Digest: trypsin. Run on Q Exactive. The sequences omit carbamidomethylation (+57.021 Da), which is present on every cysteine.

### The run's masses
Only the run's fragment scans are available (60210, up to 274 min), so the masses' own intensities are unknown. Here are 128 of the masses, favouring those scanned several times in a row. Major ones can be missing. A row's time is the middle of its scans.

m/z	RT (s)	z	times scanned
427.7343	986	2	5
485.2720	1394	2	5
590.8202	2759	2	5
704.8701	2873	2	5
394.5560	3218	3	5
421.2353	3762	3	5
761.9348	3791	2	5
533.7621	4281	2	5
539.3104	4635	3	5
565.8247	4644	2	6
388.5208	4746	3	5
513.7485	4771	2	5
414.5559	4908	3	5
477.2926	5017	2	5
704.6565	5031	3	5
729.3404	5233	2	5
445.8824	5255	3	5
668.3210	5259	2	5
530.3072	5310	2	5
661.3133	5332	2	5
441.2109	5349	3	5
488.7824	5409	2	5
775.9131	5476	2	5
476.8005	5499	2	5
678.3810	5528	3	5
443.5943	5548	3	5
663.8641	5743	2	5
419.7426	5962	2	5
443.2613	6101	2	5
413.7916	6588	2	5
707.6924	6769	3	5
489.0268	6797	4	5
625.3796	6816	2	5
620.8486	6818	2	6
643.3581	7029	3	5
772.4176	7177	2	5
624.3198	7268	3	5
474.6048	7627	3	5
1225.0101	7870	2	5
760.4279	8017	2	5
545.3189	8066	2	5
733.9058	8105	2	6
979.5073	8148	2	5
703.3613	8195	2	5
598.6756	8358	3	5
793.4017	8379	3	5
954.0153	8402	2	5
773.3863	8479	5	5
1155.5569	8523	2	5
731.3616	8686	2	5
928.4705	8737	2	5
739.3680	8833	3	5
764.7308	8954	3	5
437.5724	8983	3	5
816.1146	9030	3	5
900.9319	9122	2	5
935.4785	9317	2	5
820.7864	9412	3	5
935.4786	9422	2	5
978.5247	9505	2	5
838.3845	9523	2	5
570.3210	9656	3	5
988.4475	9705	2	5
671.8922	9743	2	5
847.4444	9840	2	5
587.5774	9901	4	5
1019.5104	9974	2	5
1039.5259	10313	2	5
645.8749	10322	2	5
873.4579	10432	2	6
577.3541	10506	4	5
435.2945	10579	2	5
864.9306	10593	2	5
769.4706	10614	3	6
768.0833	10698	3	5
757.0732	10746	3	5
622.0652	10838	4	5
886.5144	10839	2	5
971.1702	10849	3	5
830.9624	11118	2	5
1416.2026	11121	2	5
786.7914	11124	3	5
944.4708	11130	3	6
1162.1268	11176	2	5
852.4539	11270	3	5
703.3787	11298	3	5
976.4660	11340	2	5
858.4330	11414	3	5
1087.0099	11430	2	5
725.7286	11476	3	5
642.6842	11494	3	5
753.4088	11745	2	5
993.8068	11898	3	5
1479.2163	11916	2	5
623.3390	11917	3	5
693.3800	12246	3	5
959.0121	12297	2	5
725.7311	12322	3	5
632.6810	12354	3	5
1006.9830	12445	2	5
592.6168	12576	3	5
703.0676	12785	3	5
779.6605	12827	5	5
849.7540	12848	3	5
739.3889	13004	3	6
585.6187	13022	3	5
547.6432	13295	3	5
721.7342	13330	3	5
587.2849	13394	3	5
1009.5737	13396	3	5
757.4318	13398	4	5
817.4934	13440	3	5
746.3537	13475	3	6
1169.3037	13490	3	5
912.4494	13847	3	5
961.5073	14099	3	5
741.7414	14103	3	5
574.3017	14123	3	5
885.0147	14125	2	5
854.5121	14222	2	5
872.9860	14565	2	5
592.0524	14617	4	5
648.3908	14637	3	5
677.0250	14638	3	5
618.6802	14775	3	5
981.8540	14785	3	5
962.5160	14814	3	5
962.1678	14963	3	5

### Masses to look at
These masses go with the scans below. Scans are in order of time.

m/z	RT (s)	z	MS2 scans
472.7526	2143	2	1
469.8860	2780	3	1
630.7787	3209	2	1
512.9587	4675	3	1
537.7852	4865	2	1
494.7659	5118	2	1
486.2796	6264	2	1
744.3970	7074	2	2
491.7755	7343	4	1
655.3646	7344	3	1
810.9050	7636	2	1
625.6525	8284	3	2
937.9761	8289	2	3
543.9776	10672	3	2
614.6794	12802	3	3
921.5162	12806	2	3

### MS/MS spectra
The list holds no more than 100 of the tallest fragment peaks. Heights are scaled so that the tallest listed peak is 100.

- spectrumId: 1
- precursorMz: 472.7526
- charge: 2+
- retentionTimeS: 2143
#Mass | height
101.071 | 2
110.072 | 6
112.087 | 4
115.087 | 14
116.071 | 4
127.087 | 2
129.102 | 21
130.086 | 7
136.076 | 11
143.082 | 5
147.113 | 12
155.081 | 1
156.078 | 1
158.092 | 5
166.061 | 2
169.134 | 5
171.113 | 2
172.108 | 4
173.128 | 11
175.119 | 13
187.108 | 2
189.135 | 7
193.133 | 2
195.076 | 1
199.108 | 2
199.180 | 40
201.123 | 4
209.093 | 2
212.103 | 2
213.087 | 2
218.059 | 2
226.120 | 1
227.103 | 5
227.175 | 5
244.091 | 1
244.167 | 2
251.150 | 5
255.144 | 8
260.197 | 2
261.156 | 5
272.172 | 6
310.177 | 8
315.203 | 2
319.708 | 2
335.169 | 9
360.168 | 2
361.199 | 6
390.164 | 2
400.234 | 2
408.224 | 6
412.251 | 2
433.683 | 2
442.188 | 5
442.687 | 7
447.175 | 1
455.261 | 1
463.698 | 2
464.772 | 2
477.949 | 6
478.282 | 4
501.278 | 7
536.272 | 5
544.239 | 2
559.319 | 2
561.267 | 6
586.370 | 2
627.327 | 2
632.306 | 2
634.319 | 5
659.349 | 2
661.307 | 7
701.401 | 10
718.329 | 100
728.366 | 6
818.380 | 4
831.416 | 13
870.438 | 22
Explained peaks:
- 175.119: y1 +R
- 272.172: y2 +P
- 400.234: y3 +Q
- 501.278: y4 +T
- 661.307: y5 +C
- 718.329: y6 +G
- 831.416: y7 +I
- 227.175: b2 +LI
- 158.092: y1-17
- 255.144: y2-17
- 199.180: a2
- 171.113: internal IG
- 218.059: internal GC
- 226.120: internal QP
- 101.071: Q immonium
- 112.087: R-17 immonium
Shortlist:
  LIGCTQPR [near certain, 99%]

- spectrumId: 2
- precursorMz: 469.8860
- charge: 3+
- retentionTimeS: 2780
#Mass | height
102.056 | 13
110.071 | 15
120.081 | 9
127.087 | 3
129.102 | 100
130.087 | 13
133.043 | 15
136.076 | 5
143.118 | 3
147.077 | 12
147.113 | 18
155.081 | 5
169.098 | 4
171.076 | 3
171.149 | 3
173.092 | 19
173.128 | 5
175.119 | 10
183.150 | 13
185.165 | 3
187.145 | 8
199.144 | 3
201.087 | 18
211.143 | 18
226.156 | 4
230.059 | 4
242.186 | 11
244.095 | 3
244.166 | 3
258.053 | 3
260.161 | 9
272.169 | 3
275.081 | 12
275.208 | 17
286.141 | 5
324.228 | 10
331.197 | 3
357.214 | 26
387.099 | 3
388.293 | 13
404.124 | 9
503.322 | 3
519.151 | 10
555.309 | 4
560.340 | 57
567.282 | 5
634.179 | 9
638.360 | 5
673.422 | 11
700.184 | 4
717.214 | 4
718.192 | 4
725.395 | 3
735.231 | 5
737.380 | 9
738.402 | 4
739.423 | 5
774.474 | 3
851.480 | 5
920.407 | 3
Explained peaks:
- 147.113: y1 +K
- 275.208: y2 +K
- 388.293: y3 +L
- 503.322: y4 +D
- 560.340: y5 +G
- 673.422: y6 +I
- 774.474: y7 +T
- 275.081: b2 +CN
- 404.124: b3 +E
- 519.151: b4 +D
- 634.179: b5 +D
- 735.231: b6 +T
- 129.102: y1-18
- 130.087: y1-17
- 258.053: b2-17
- 387.099: b3-17
- 717.214: b6-18
- 133.043: a1
- 286.141: internal IGD
- 357.214: internal DLK
- 102.056: E immonium
Shortlist:
  CNEDDTIGDLKK [near certain, 99%]

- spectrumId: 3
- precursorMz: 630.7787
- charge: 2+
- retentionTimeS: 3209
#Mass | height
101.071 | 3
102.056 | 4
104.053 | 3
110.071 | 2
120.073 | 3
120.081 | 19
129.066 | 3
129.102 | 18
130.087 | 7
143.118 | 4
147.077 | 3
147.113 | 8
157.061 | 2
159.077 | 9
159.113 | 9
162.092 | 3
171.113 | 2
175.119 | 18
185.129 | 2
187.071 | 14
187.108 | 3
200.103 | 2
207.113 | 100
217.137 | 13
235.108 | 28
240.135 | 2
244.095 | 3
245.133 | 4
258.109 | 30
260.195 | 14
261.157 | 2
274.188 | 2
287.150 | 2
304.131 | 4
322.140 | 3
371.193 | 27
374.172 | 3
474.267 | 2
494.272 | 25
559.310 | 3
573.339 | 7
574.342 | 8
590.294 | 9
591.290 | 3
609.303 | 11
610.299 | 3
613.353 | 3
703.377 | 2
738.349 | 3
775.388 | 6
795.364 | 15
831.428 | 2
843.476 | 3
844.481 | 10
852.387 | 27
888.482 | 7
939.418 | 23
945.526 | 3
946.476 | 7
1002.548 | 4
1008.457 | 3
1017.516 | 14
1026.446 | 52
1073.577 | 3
Explained peaks:
- 175.119: y1 +R
- 274.188: y2 +V
- 494.272: y4 +GY
- 609.303: y5 +D
- 738.349: y6 +E
- 795.364: y7 +G
- 852.387: y8 +G
- 939.418: y9 +S
- 1026.446: y10 +S
- 235.108: b2 +SF
- 322.140: b3 +S
- 591.290: y5-18
- 304.131: b3-18
- 207.113: a2
- 159.077: internal GE-28
- 187.071: internal GE
- 244.095: internal GGE
- 102.056: E immonium
- 120.081: F immonium
Shortlist:
  SFSSGGEDGYVR [near certain, 99%]

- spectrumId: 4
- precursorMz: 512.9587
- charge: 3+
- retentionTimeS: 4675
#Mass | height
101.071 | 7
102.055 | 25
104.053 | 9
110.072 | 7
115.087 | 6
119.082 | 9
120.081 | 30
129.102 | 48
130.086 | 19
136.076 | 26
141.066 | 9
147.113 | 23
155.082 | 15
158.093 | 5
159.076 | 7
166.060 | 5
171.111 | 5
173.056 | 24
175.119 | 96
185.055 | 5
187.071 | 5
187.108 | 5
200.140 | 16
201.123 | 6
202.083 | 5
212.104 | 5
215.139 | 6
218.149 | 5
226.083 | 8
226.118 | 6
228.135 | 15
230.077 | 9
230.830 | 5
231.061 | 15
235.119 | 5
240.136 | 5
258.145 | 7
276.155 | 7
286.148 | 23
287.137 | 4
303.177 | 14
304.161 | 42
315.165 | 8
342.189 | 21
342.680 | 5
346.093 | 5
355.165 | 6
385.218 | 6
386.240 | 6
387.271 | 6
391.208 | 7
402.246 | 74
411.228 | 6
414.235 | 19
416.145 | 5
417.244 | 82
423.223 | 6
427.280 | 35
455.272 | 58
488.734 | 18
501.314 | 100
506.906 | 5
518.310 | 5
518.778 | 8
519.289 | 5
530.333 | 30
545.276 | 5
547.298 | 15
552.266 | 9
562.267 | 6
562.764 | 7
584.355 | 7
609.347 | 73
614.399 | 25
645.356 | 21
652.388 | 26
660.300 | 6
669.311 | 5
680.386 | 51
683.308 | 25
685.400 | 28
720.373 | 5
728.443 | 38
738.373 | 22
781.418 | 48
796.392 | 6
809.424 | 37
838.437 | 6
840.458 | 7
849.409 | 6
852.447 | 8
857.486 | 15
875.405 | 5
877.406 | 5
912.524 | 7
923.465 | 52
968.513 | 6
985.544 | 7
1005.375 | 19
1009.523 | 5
Explained peaks:
- 175.119: y1 +R
- 303.177: y2 +Q
- 402.246: y3 +V
- 501.314: y4 +V
- 614.399: y5 +L
- 728.443: y6 +N
- 857.486: y7 +E
- 985.544: y9 +GA
- 342.189: b3 +RAN
- 455.272: b4 +L
- 609.347: b6 +PG
- 680.386: b7 +A
- 809.424: b8 +E
- 923.465: b9 +N
- 518.778: b10(2+) +L
- 158.093: y1-17
- 286.148: y2-17
- 385.218: y3-17
- 840.458: y7-17
- 968.513: y9-17
- 427.280: a4
- 652.388: a7
- 155.082: internal PG
- 200.140: internal NL-28
- 226.118: internal PGA
- 228.135: internal NL
- 101.071: Q immonium
- 102.055: E immonium
Shortlist:
  RANLPGAENLVVQR [near certain, 99%]

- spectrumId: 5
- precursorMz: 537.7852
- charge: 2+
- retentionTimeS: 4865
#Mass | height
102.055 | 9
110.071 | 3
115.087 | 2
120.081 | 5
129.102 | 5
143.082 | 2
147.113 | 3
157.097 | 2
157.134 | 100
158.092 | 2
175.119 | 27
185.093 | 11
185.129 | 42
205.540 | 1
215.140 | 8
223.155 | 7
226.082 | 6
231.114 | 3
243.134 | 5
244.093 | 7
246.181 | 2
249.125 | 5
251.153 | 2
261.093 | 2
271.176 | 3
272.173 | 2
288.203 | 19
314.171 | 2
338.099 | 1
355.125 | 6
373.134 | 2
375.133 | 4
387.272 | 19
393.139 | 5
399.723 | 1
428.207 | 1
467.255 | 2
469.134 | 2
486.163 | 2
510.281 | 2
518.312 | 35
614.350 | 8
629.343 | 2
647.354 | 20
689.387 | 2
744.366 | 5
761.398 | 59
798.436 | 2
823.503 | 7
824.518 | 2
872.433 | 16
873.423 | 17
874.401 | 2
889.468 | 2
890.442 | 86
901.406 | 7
Explained peaks:
- 175.119: y1 +R
- 288.203: y2 +L
- 387.272: y3 +V
- 518.312: y4 +M
- 647.354: y5 +E
- 761.398: y6 +N
- 890.442: y7 +E
- 185.129: b2 +AL
- 314.171: b3 +E
- 158.092: y1-17
- 271.176: y2-17
- 629.343: y5-18
- 744.366: y6-17
- 872.433: y7-18
- 157.134: a2
- 215.140: internal LE-28
- 226.082: internal EN-18
- 243.134: internal LE
- 244.093: internal EN
- 261.093: internal EM
- 355.125: internal ENE-18
- 373.134: internal ENE
- 375.133: internal NEM
- 102.055: E immonium
Shortlist:
  ALENEMVLR [near certain, 99%]

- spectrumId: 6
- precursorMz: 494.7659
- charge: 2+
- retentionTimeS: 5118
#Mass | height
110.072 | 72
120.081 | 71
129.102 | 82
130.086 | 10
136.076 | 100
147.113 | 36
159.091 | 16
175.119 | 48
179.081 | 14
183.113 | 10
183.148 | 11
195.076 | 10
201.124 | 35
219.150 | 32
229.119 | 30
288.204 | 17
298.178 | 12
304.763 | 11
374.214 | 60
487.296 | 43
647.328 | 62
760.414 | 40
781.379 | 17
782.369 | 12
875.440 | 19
Explained peaks:
- 175.119: y1 +R
- 374.214: y4 +GAA
- 487.296: y5 +I
- 647.328: y6 +C
- 760.414: y7 +I
- 875.440: y8 +D
- 229.119: b2 +LD
- 201.124: a2
Shortlist:
  LDICIGAAR [near certain, 99%]

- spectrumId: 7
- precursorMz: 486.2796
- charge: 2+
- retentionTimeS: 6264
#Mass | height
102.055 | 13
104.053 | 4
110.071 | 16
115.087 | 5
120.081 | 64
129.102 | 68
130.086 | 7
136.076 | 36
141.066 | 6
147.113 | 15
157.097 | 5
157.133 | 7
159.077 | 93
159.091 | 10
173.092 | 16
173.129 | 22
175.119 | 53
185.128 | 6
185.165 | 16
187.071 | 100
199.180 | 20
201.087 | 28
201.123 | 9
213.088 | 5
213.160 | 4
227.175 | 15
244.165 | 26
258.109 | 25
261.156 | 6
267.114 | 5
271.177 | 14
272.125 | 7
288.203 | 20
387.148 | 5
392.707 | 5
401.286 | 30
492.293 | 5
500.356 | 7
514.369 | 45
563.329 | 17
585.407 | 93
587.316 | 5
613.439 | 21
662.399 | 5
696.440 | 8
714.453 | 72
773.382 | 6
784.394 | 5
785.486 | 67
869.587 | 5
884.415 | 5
Explained peaks:
- 175.119: y1 +R
- 288.203: y2 +L
- 401.286: y3 +L
- 514.369: y4 +L
- 585.407: y5 +A
- 714.453: y6 +E
- 785.486: y7 +A
- 187.071: b2 +DA
- 258.109: b3 +A
- 387.148: b4 +E
- 271.177: y2-17
- 696.440: y6-18
- 159.077: a2
- 157.133: internal AL-28
- 173.092: internal AE-28
- 185.128: internal AL
- 199.180: internal LL-28
- 201.087: internal AE
- 227.175: internal LL
- 272.125: internal AAE
- 102.055: E immonium
Shortlist:
  DAAEALLLR [near certain, 99%]

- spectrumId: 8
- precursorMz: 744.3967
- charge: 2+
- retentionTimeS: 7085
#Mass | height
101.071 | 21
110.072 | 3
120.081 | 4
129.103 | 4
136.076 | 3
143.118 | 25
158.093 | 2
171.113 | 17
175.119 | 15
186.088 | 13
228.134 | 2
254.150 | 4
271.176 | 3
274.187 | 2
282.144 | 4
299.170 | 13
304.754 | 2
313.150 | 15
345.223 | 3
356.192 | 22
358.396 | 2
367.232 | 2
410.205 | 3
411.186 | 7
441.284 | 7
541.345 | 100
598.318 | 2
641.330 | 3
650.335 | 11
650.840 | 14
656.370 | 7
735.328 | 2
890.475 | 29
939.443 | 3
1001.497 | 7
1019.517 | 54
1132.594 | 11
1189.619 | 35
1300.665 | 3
Explained peaks: nothing assigned
Shortlist: no peptide assigned

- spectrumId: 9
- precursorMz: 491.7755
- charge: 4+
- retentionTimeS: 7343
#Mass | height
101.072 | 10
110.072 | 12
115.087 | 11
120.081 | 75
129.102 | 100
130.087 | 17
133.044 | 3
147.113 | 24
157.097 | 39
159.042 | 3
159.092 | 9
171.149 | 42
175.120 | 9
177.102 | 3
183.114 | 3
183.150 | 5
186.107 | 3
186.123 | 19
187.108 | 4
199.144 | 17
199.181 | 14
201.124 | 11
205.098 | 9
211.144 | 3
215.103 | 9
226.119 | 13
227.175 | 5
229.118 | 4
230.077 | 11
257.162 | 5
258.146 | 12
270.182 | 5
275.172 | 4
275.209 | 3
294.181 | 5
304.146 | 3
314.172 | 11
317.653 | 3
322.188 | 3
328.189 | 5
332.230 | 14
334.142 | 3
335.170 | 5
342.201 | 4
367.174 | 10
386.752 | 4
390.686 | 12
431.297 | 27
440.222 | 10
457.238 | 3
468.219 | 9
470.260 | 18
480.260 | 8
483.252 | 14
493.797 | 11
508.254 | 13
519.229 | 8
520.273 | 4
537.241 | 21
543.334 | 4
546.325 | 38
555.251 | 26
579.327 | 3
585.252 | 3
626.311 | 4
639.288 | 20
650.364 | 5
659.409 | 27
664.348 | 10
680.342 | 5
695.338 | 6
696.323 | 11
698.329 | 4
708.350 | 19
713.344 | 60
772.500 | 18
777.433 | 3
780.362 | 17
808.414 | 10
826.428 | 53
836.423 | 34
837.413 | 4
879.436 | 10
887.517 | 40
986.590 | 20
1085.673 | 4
Explained peaks:
- 147.113: y1 +K
- 275.209: y2 +K
- 332.230: y3 +G
- 431.297: y4 +V
- 546.325: y5 +D
- 659.409: y6 +L
- 772.500: y7 +L
- 386.752: y7(2+)
- 887.517: y8 +D
- 986.590: y9 +V
- 493.797: y9(2+)
- 1085.673: y10 +V
- 543.334: y10(2+)
- 367.174: b3 +TQH
- 468.219: b4 +T
- 555.251: b5 +S
- 780.362: b7 +PQ
- 390.686: b7(2+)
- 879.436: b8 +V
- 440.222: b8(2+)
- 129.102: y1-18
- 130.087: y1-17
- 537.241: b5-18
- 317.653: b6-18(2+)
- 808.414: b15-17(2+)
- 314.172: internal VVD
- 328.189: internal VDL
- 342.201: internal DLL
- 101.072: Q immonium
- 110.072: H immonium
Shortlist:
  TQHTSPQVVVDLLDVGKK [near certain, 99%]
Probably mixed in: FGEAVWFK [z=2] - b2 205.098, y2 294.181, b3 334.142, y3 480.260, y4 579.327, y5 650.364

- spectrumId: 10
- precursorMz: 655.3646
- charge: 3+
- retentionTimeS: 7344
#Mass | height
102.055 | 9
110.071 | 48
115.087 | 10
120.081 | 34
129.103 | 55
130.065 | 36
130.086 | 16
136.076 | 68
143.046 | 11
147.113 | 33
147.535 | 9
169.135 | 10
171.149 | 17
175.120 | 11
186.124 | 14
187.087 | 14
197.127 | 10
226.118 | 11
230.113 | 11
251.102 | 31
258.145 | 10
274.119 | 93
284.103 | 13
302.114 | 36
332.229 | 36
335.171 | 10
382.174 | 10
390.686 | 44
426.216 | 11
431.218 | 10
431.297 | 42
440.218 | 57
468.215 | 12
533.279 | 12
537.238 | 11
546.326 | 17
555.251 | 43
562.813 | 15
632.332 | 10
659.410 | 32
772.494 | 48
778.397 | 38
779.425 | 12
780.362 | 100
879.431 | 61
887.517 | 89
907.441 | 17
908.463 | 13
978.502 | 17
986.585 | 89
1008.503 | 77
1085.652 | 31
Same neutral mass as scan 9, at another charge and at about the same time. The peaks in common include scan 9's y3, y4, y5, y6, y7, y8, y9 and y10.
Explained peaks:
- 147.113: y1 +K
- 332.229: y3 +GK
- 431.297: y4 +V
- 546.326: y5 +D
- 659.410: y6 +L
- 772.494: y7 +L
- 887.517: y8 +D
- 986.585: y9 +V
- 1085.652: y10 +V
- 230.113: b2 +TQ
- 468.215: b4 +HT
- 555.251: b5 +S
- 780.362: b7 +PQ
- 390.686: b7(2+)
- 879.431: b8 +V
- 440.218: b8(2+)
- 978.502: b9 +V
- 129.103: y1-18
- 130.086: y1-17
- 537.238: b5-18
- 382.174: b7-17(2+)
- 431.218: b8-18(2+)
- 186.124: internal GK
- 226.118: internal PQ
- 110.071: H immonium
Shortlist:
  TQHTSPQVVVDLLDVGKK [near certain, 99%]

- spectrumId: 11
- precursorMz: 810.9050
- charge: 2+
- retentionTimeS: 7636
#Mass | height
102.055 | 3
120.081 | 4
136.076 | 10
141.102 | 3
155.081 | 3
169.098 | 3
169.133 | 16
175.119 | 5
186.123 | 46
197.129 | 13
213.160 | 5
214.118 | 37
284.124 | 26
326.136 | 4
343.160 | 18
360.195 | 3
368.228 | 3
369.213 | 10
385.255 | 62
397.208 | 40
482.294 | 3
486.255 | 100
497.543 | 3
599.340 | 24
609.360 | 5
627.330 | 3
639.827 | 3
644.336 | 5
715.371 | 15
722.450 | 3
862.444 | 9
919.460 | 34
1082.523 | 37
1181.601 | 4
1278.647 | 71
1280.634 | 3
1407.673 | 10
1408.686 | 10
Explained peaks:
- 175.119: y1 +R
- 385.255: y3 +PL
- 644.336: y6 +SGD
- 715.371: y7 +A
- 862.444: y8 +F
- 919.460: y9 +G
- 1082.523: y10 +Y
- 1181.601: y11 +V
- 1278.647: y12 +P
- 639.827: y12(2+)
- 1407.673: y13 +E
- 214.118: b2 +NV
- 343.160: b3 +E
- 368.228: y3-17
- 326.136: b3-17
- 186.123: a2
- 169.133: internal PV-28
- 197.129: internal PV
- 102.055: E immonium
- 120.081: F immonium
- 136.076: Y immonium
- 1408.686: y13 13C
Shortlist:
  NVEPVYGFASGDPLR [near certain, 99%]

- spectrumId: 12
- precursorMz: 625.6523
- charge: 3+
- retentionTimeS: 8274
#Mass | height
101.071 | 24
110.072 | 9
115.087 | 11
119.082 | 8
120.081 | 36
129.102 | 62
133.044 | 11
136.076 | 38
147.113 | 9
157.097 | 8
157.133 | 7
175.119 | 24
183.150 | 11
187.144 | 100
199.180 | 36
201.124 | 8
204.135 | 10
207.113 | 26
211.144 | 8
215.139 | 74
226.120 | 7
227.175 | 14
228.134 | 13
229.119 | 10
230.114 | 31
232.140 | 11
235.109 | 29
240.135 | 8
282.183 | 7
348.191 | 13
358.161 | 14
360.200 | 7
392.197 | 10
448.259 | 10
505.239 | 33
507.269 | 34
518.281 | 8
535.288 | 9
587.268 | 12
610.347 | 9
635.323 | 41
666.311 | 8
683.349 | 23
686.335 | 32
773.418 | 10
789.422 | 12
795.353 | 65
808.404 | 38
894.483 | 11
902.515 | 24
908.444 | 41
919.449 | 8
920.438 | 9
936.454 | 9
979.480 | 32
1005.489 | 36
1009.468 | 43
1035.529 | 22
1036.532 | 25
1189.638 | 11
Explained peaks:
- 175.119: y1 +R
- 232.140: y2 +G
- 360.200: y3 +Q
- 507.269: y4 +F
- 635.323: y5 +Q
- 795.353: y6 +C
- 908.444: y7 +L
- 979.480: y8 +A
- 230.114: b2 +TQ
- 587.268: b5 +VEE
- 686.335: b6 +V
- 282.183: internal PLA
- 358.161: internal VEE
- 101.071: Q immonium
- 120.081: F immonium
- 133.044: C(cam) immonium
Shortlist:
  TQVEEVPLALCQFQGR [near certain, 99%]

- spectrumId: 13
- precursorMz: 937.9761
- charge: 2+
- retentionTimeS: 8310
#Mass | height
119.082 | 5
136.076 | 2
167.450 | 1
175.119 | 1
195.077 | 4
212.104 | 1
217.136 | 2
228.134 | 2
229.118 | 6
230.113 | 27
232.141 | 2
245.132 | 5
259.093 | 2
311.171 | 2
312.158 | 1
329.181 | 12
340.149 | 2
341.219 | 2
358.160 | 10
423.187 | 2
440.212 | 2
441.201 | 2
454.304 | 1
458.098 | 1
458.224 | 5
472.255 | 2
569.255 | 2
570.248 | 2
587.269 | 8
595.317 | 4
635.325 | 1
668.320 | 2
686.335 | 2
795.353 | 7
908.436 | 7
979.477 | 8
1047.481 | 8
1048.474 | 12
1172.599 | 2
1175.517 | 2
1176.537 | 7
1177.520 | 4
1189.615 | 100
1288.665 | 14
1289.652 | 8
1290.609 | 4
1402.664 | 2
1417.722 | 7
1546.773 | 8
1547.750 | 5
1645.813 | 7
The same neutral mass as scan 12, in a different charge state. The peaks in common include scan 12's b5, b6, y1, y2, y5, y6, y7 and y8.
Explained peaks:
- 175.119: y1 +R
- 232.141: y2 +G
- 635.325: y5 +QFQ
- 795.353: y6 +C
- 908.436: y7 +L
- 979.477: y8 +A
- 1189.615: y10 +PL
- 1417.722: y12 +EV
- 1546.773: y13 +E
- 230.113: b2 +TQ
- 329.181: b3 +V
- 458.224: b4 +E
- 587.269: b5 +E
- 686.335: b6 +V
- 212.104: b2-18
- 311.171: b3-18
- 312.158: b3-17
- 440.212: b4-18
- 441.201: b4-17
- 569.255: b5-18
- 668.320: b6-18
- 228.134: internal QV
- 229.118: internal VE
- 259.093: internal EE
- 340.149: internal VEE-18
- 358.160: internal VEE
Shortlist:
  TQVEEVPLALCQFQGR [near certain, 99%]

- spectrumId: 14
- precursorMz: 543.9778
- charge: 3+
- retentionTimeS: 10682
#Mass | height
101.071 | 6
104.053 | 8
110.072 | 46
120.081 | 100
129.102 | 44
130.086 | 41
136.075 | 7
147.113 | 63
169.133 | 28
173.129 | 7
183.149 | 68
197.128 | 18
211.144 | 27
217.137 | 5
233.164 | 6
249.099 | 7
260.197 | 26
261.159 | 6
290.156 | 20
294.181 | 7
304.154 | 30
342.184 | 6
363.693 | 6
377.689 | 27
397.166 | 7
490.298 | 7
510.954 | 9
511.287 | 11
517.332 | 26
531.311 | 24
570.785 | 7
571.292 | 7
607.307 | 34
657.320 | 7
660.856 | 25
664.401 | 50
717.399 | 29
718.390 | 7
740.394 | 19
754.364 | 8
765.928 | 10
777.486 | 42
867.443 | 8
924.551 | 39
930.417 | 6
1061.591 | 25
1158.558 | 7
Explained peaks:
- 147.113: y1 +K
- 260.197: y2 +I
- 517.332: y5 +GSL
- 664.401: y6 +F
- 777.486: y7 +L
- 924.551: y8 +F
- 531.311: y9(2+) +H
- 660.856: y11(2+) +MQ
- 717.399: y12(2+) +I
- 765.928: y13(2+) +P
- 510.954: y13(3+)
- 197.128: b2 +VP
- 129.102: y1-18
- 130.086: y1-17
- 169.133: a2
- 183.149: internal PI-28
- 211.144: internal PI
- 233.164: internal FL-28
- 261.159: internal FL
- 342.184: internal PIM
- 397.166: internal MQH
- 101.071: Q immonium
- 104.053: M immonium
- 110.072: H immonium
- 120.081: F immonium
- 511.287: y13(3+) 13C
Shortlist:
  VPIMQHFLFGSLIK [near certain, 99%]

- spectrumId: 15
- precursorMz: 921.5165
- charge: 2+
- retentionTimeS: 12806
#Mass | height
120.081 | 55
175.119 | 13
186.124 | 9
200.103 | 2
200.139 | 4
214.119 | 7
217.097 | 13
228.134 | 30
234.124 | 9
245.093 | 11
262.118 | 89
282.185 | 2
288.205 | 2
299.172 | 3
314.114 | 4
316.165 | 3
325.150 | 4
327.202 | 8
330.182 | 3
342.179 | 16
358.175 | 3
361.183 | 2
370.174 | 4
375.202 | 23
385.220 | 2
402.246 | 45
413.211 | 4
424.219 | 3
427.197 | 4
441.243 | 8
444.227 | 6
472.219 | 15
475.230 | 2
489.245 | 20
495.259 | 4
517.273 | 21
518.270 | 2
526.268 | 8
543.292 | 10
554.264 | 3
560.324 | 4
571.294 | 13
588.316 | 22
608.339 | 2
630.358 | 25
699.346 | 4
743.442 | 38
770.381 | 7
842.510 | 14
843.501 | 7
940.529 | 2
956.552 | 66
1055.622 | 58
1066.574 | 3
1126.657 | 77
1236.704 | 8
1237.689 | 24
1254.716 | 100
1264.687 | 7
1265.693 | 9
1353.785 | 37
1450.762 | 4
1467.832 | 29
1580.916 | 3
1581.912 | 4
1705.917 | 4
Explained peaks:
- 175.119: y1 +R
- 288.205: y2 +I
- 402.246: y3 +N
- 517.273: y4 +D
- 630.358: y5 +L
- 743.442: y6 +L
- 842.510: y7 +V
- 956.552: y8 +N
- 1055.622: y9 +V
- 1126.657: y10 +A
- 1254.716: y11 +Q
- 1353.785: y12 +V
- 1467.832: y13 +N
- 1580.916: y14 +L
- 262.118: b2 +FN
- 375.202: b3 +L
- 489.245: b4 +N
- 588.316: b5 +V
- 385.220: y3-17
- 1236.704: y11-18
- 1237.689: y11-17
- 245.093: b2-17
- 358.175: b3-17
- 472.219: b4-17
- 699.346: b6-17
- 770.381: b7-17
- 234.124: a2
- 186.124: internal NV-28
- 200.103: internal QA
- 200.139: internal NL-28
- 214.119: internal NV
- 228.134: internal NL
- 299.172: internal VQA
- 327.202: internal LNV
- 342.179: internal NLN
- 441.243: internal NLNV
- 120.081: F immonium
- 1581.912: y14 13C
Shortlist:
  FNLNVQAVNVLLDNIR [near certain, 99%]

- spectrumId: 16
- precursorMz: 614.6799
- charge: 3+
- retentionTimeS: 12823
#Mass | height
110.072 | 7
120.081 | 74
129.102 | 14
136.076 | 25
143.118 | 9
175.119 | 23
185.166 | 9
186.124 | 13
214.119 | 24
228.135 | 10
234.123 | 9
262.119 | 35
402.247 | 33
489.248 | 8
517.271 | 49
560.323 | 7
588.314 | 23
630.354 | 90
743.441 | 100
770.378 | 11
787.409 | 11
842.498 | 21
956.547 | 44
The same neutral mass as scan 15, in a different charge state and at about the same time. The peaks in common include that scan's b5, y1, y3, y4, y5, y6, y7 and y8.
Explained peaks:
- 175.119: y1 +R
- 402.247: y3 +NI
- 517.271: y4 +D
- 630.354: y5 +L
- 743.441: y6 +L
- 842.498: y7 +V
- 956.547: y8 +N
- 262.119: b2 +FN
- 489.248: b4 +LN
- 588.314: b5 +V
- 787.409: b7 +QA
- 770.378: b7-17
- 234.123: a2
- 186.124: internal NV-28
- 214.119: internal NV
- 228.135: internal NL
- 120.081: F immonium
Shortlist:
  FNLNVQAVNVLLDNIR [near certain, 99%]

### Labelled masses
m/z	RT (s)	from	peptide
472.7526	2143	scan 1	LIGCTQPR
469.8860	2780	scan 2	CNEDDTIGDLKK
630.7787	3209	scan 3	SFSSGGEDGYVR
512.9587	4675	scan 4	RANLPGAENLVVQR
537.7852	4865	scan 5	ALENEMVLR
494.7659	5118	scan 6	LDICIGAAR
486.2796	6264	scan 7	DAAEALLLR
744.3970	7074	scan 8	no label
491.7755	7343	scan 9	TQHTSPQVVVDLLDVGKK
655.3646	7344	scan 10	TQHTSPQVVVDLLDVGKK
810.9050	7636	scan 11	NVEPVYGFASGDPLR
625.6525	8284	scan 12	TQVEEVPLALCQFQGR
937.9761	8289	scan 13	TQVEEVPLALCQFQGR
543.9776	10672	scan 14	VPIMQHFLFGSLIK
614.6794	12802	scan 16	FNLNVQAVNVLLDNIR
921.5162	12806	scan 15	FNLNVQAVNVLLDNIR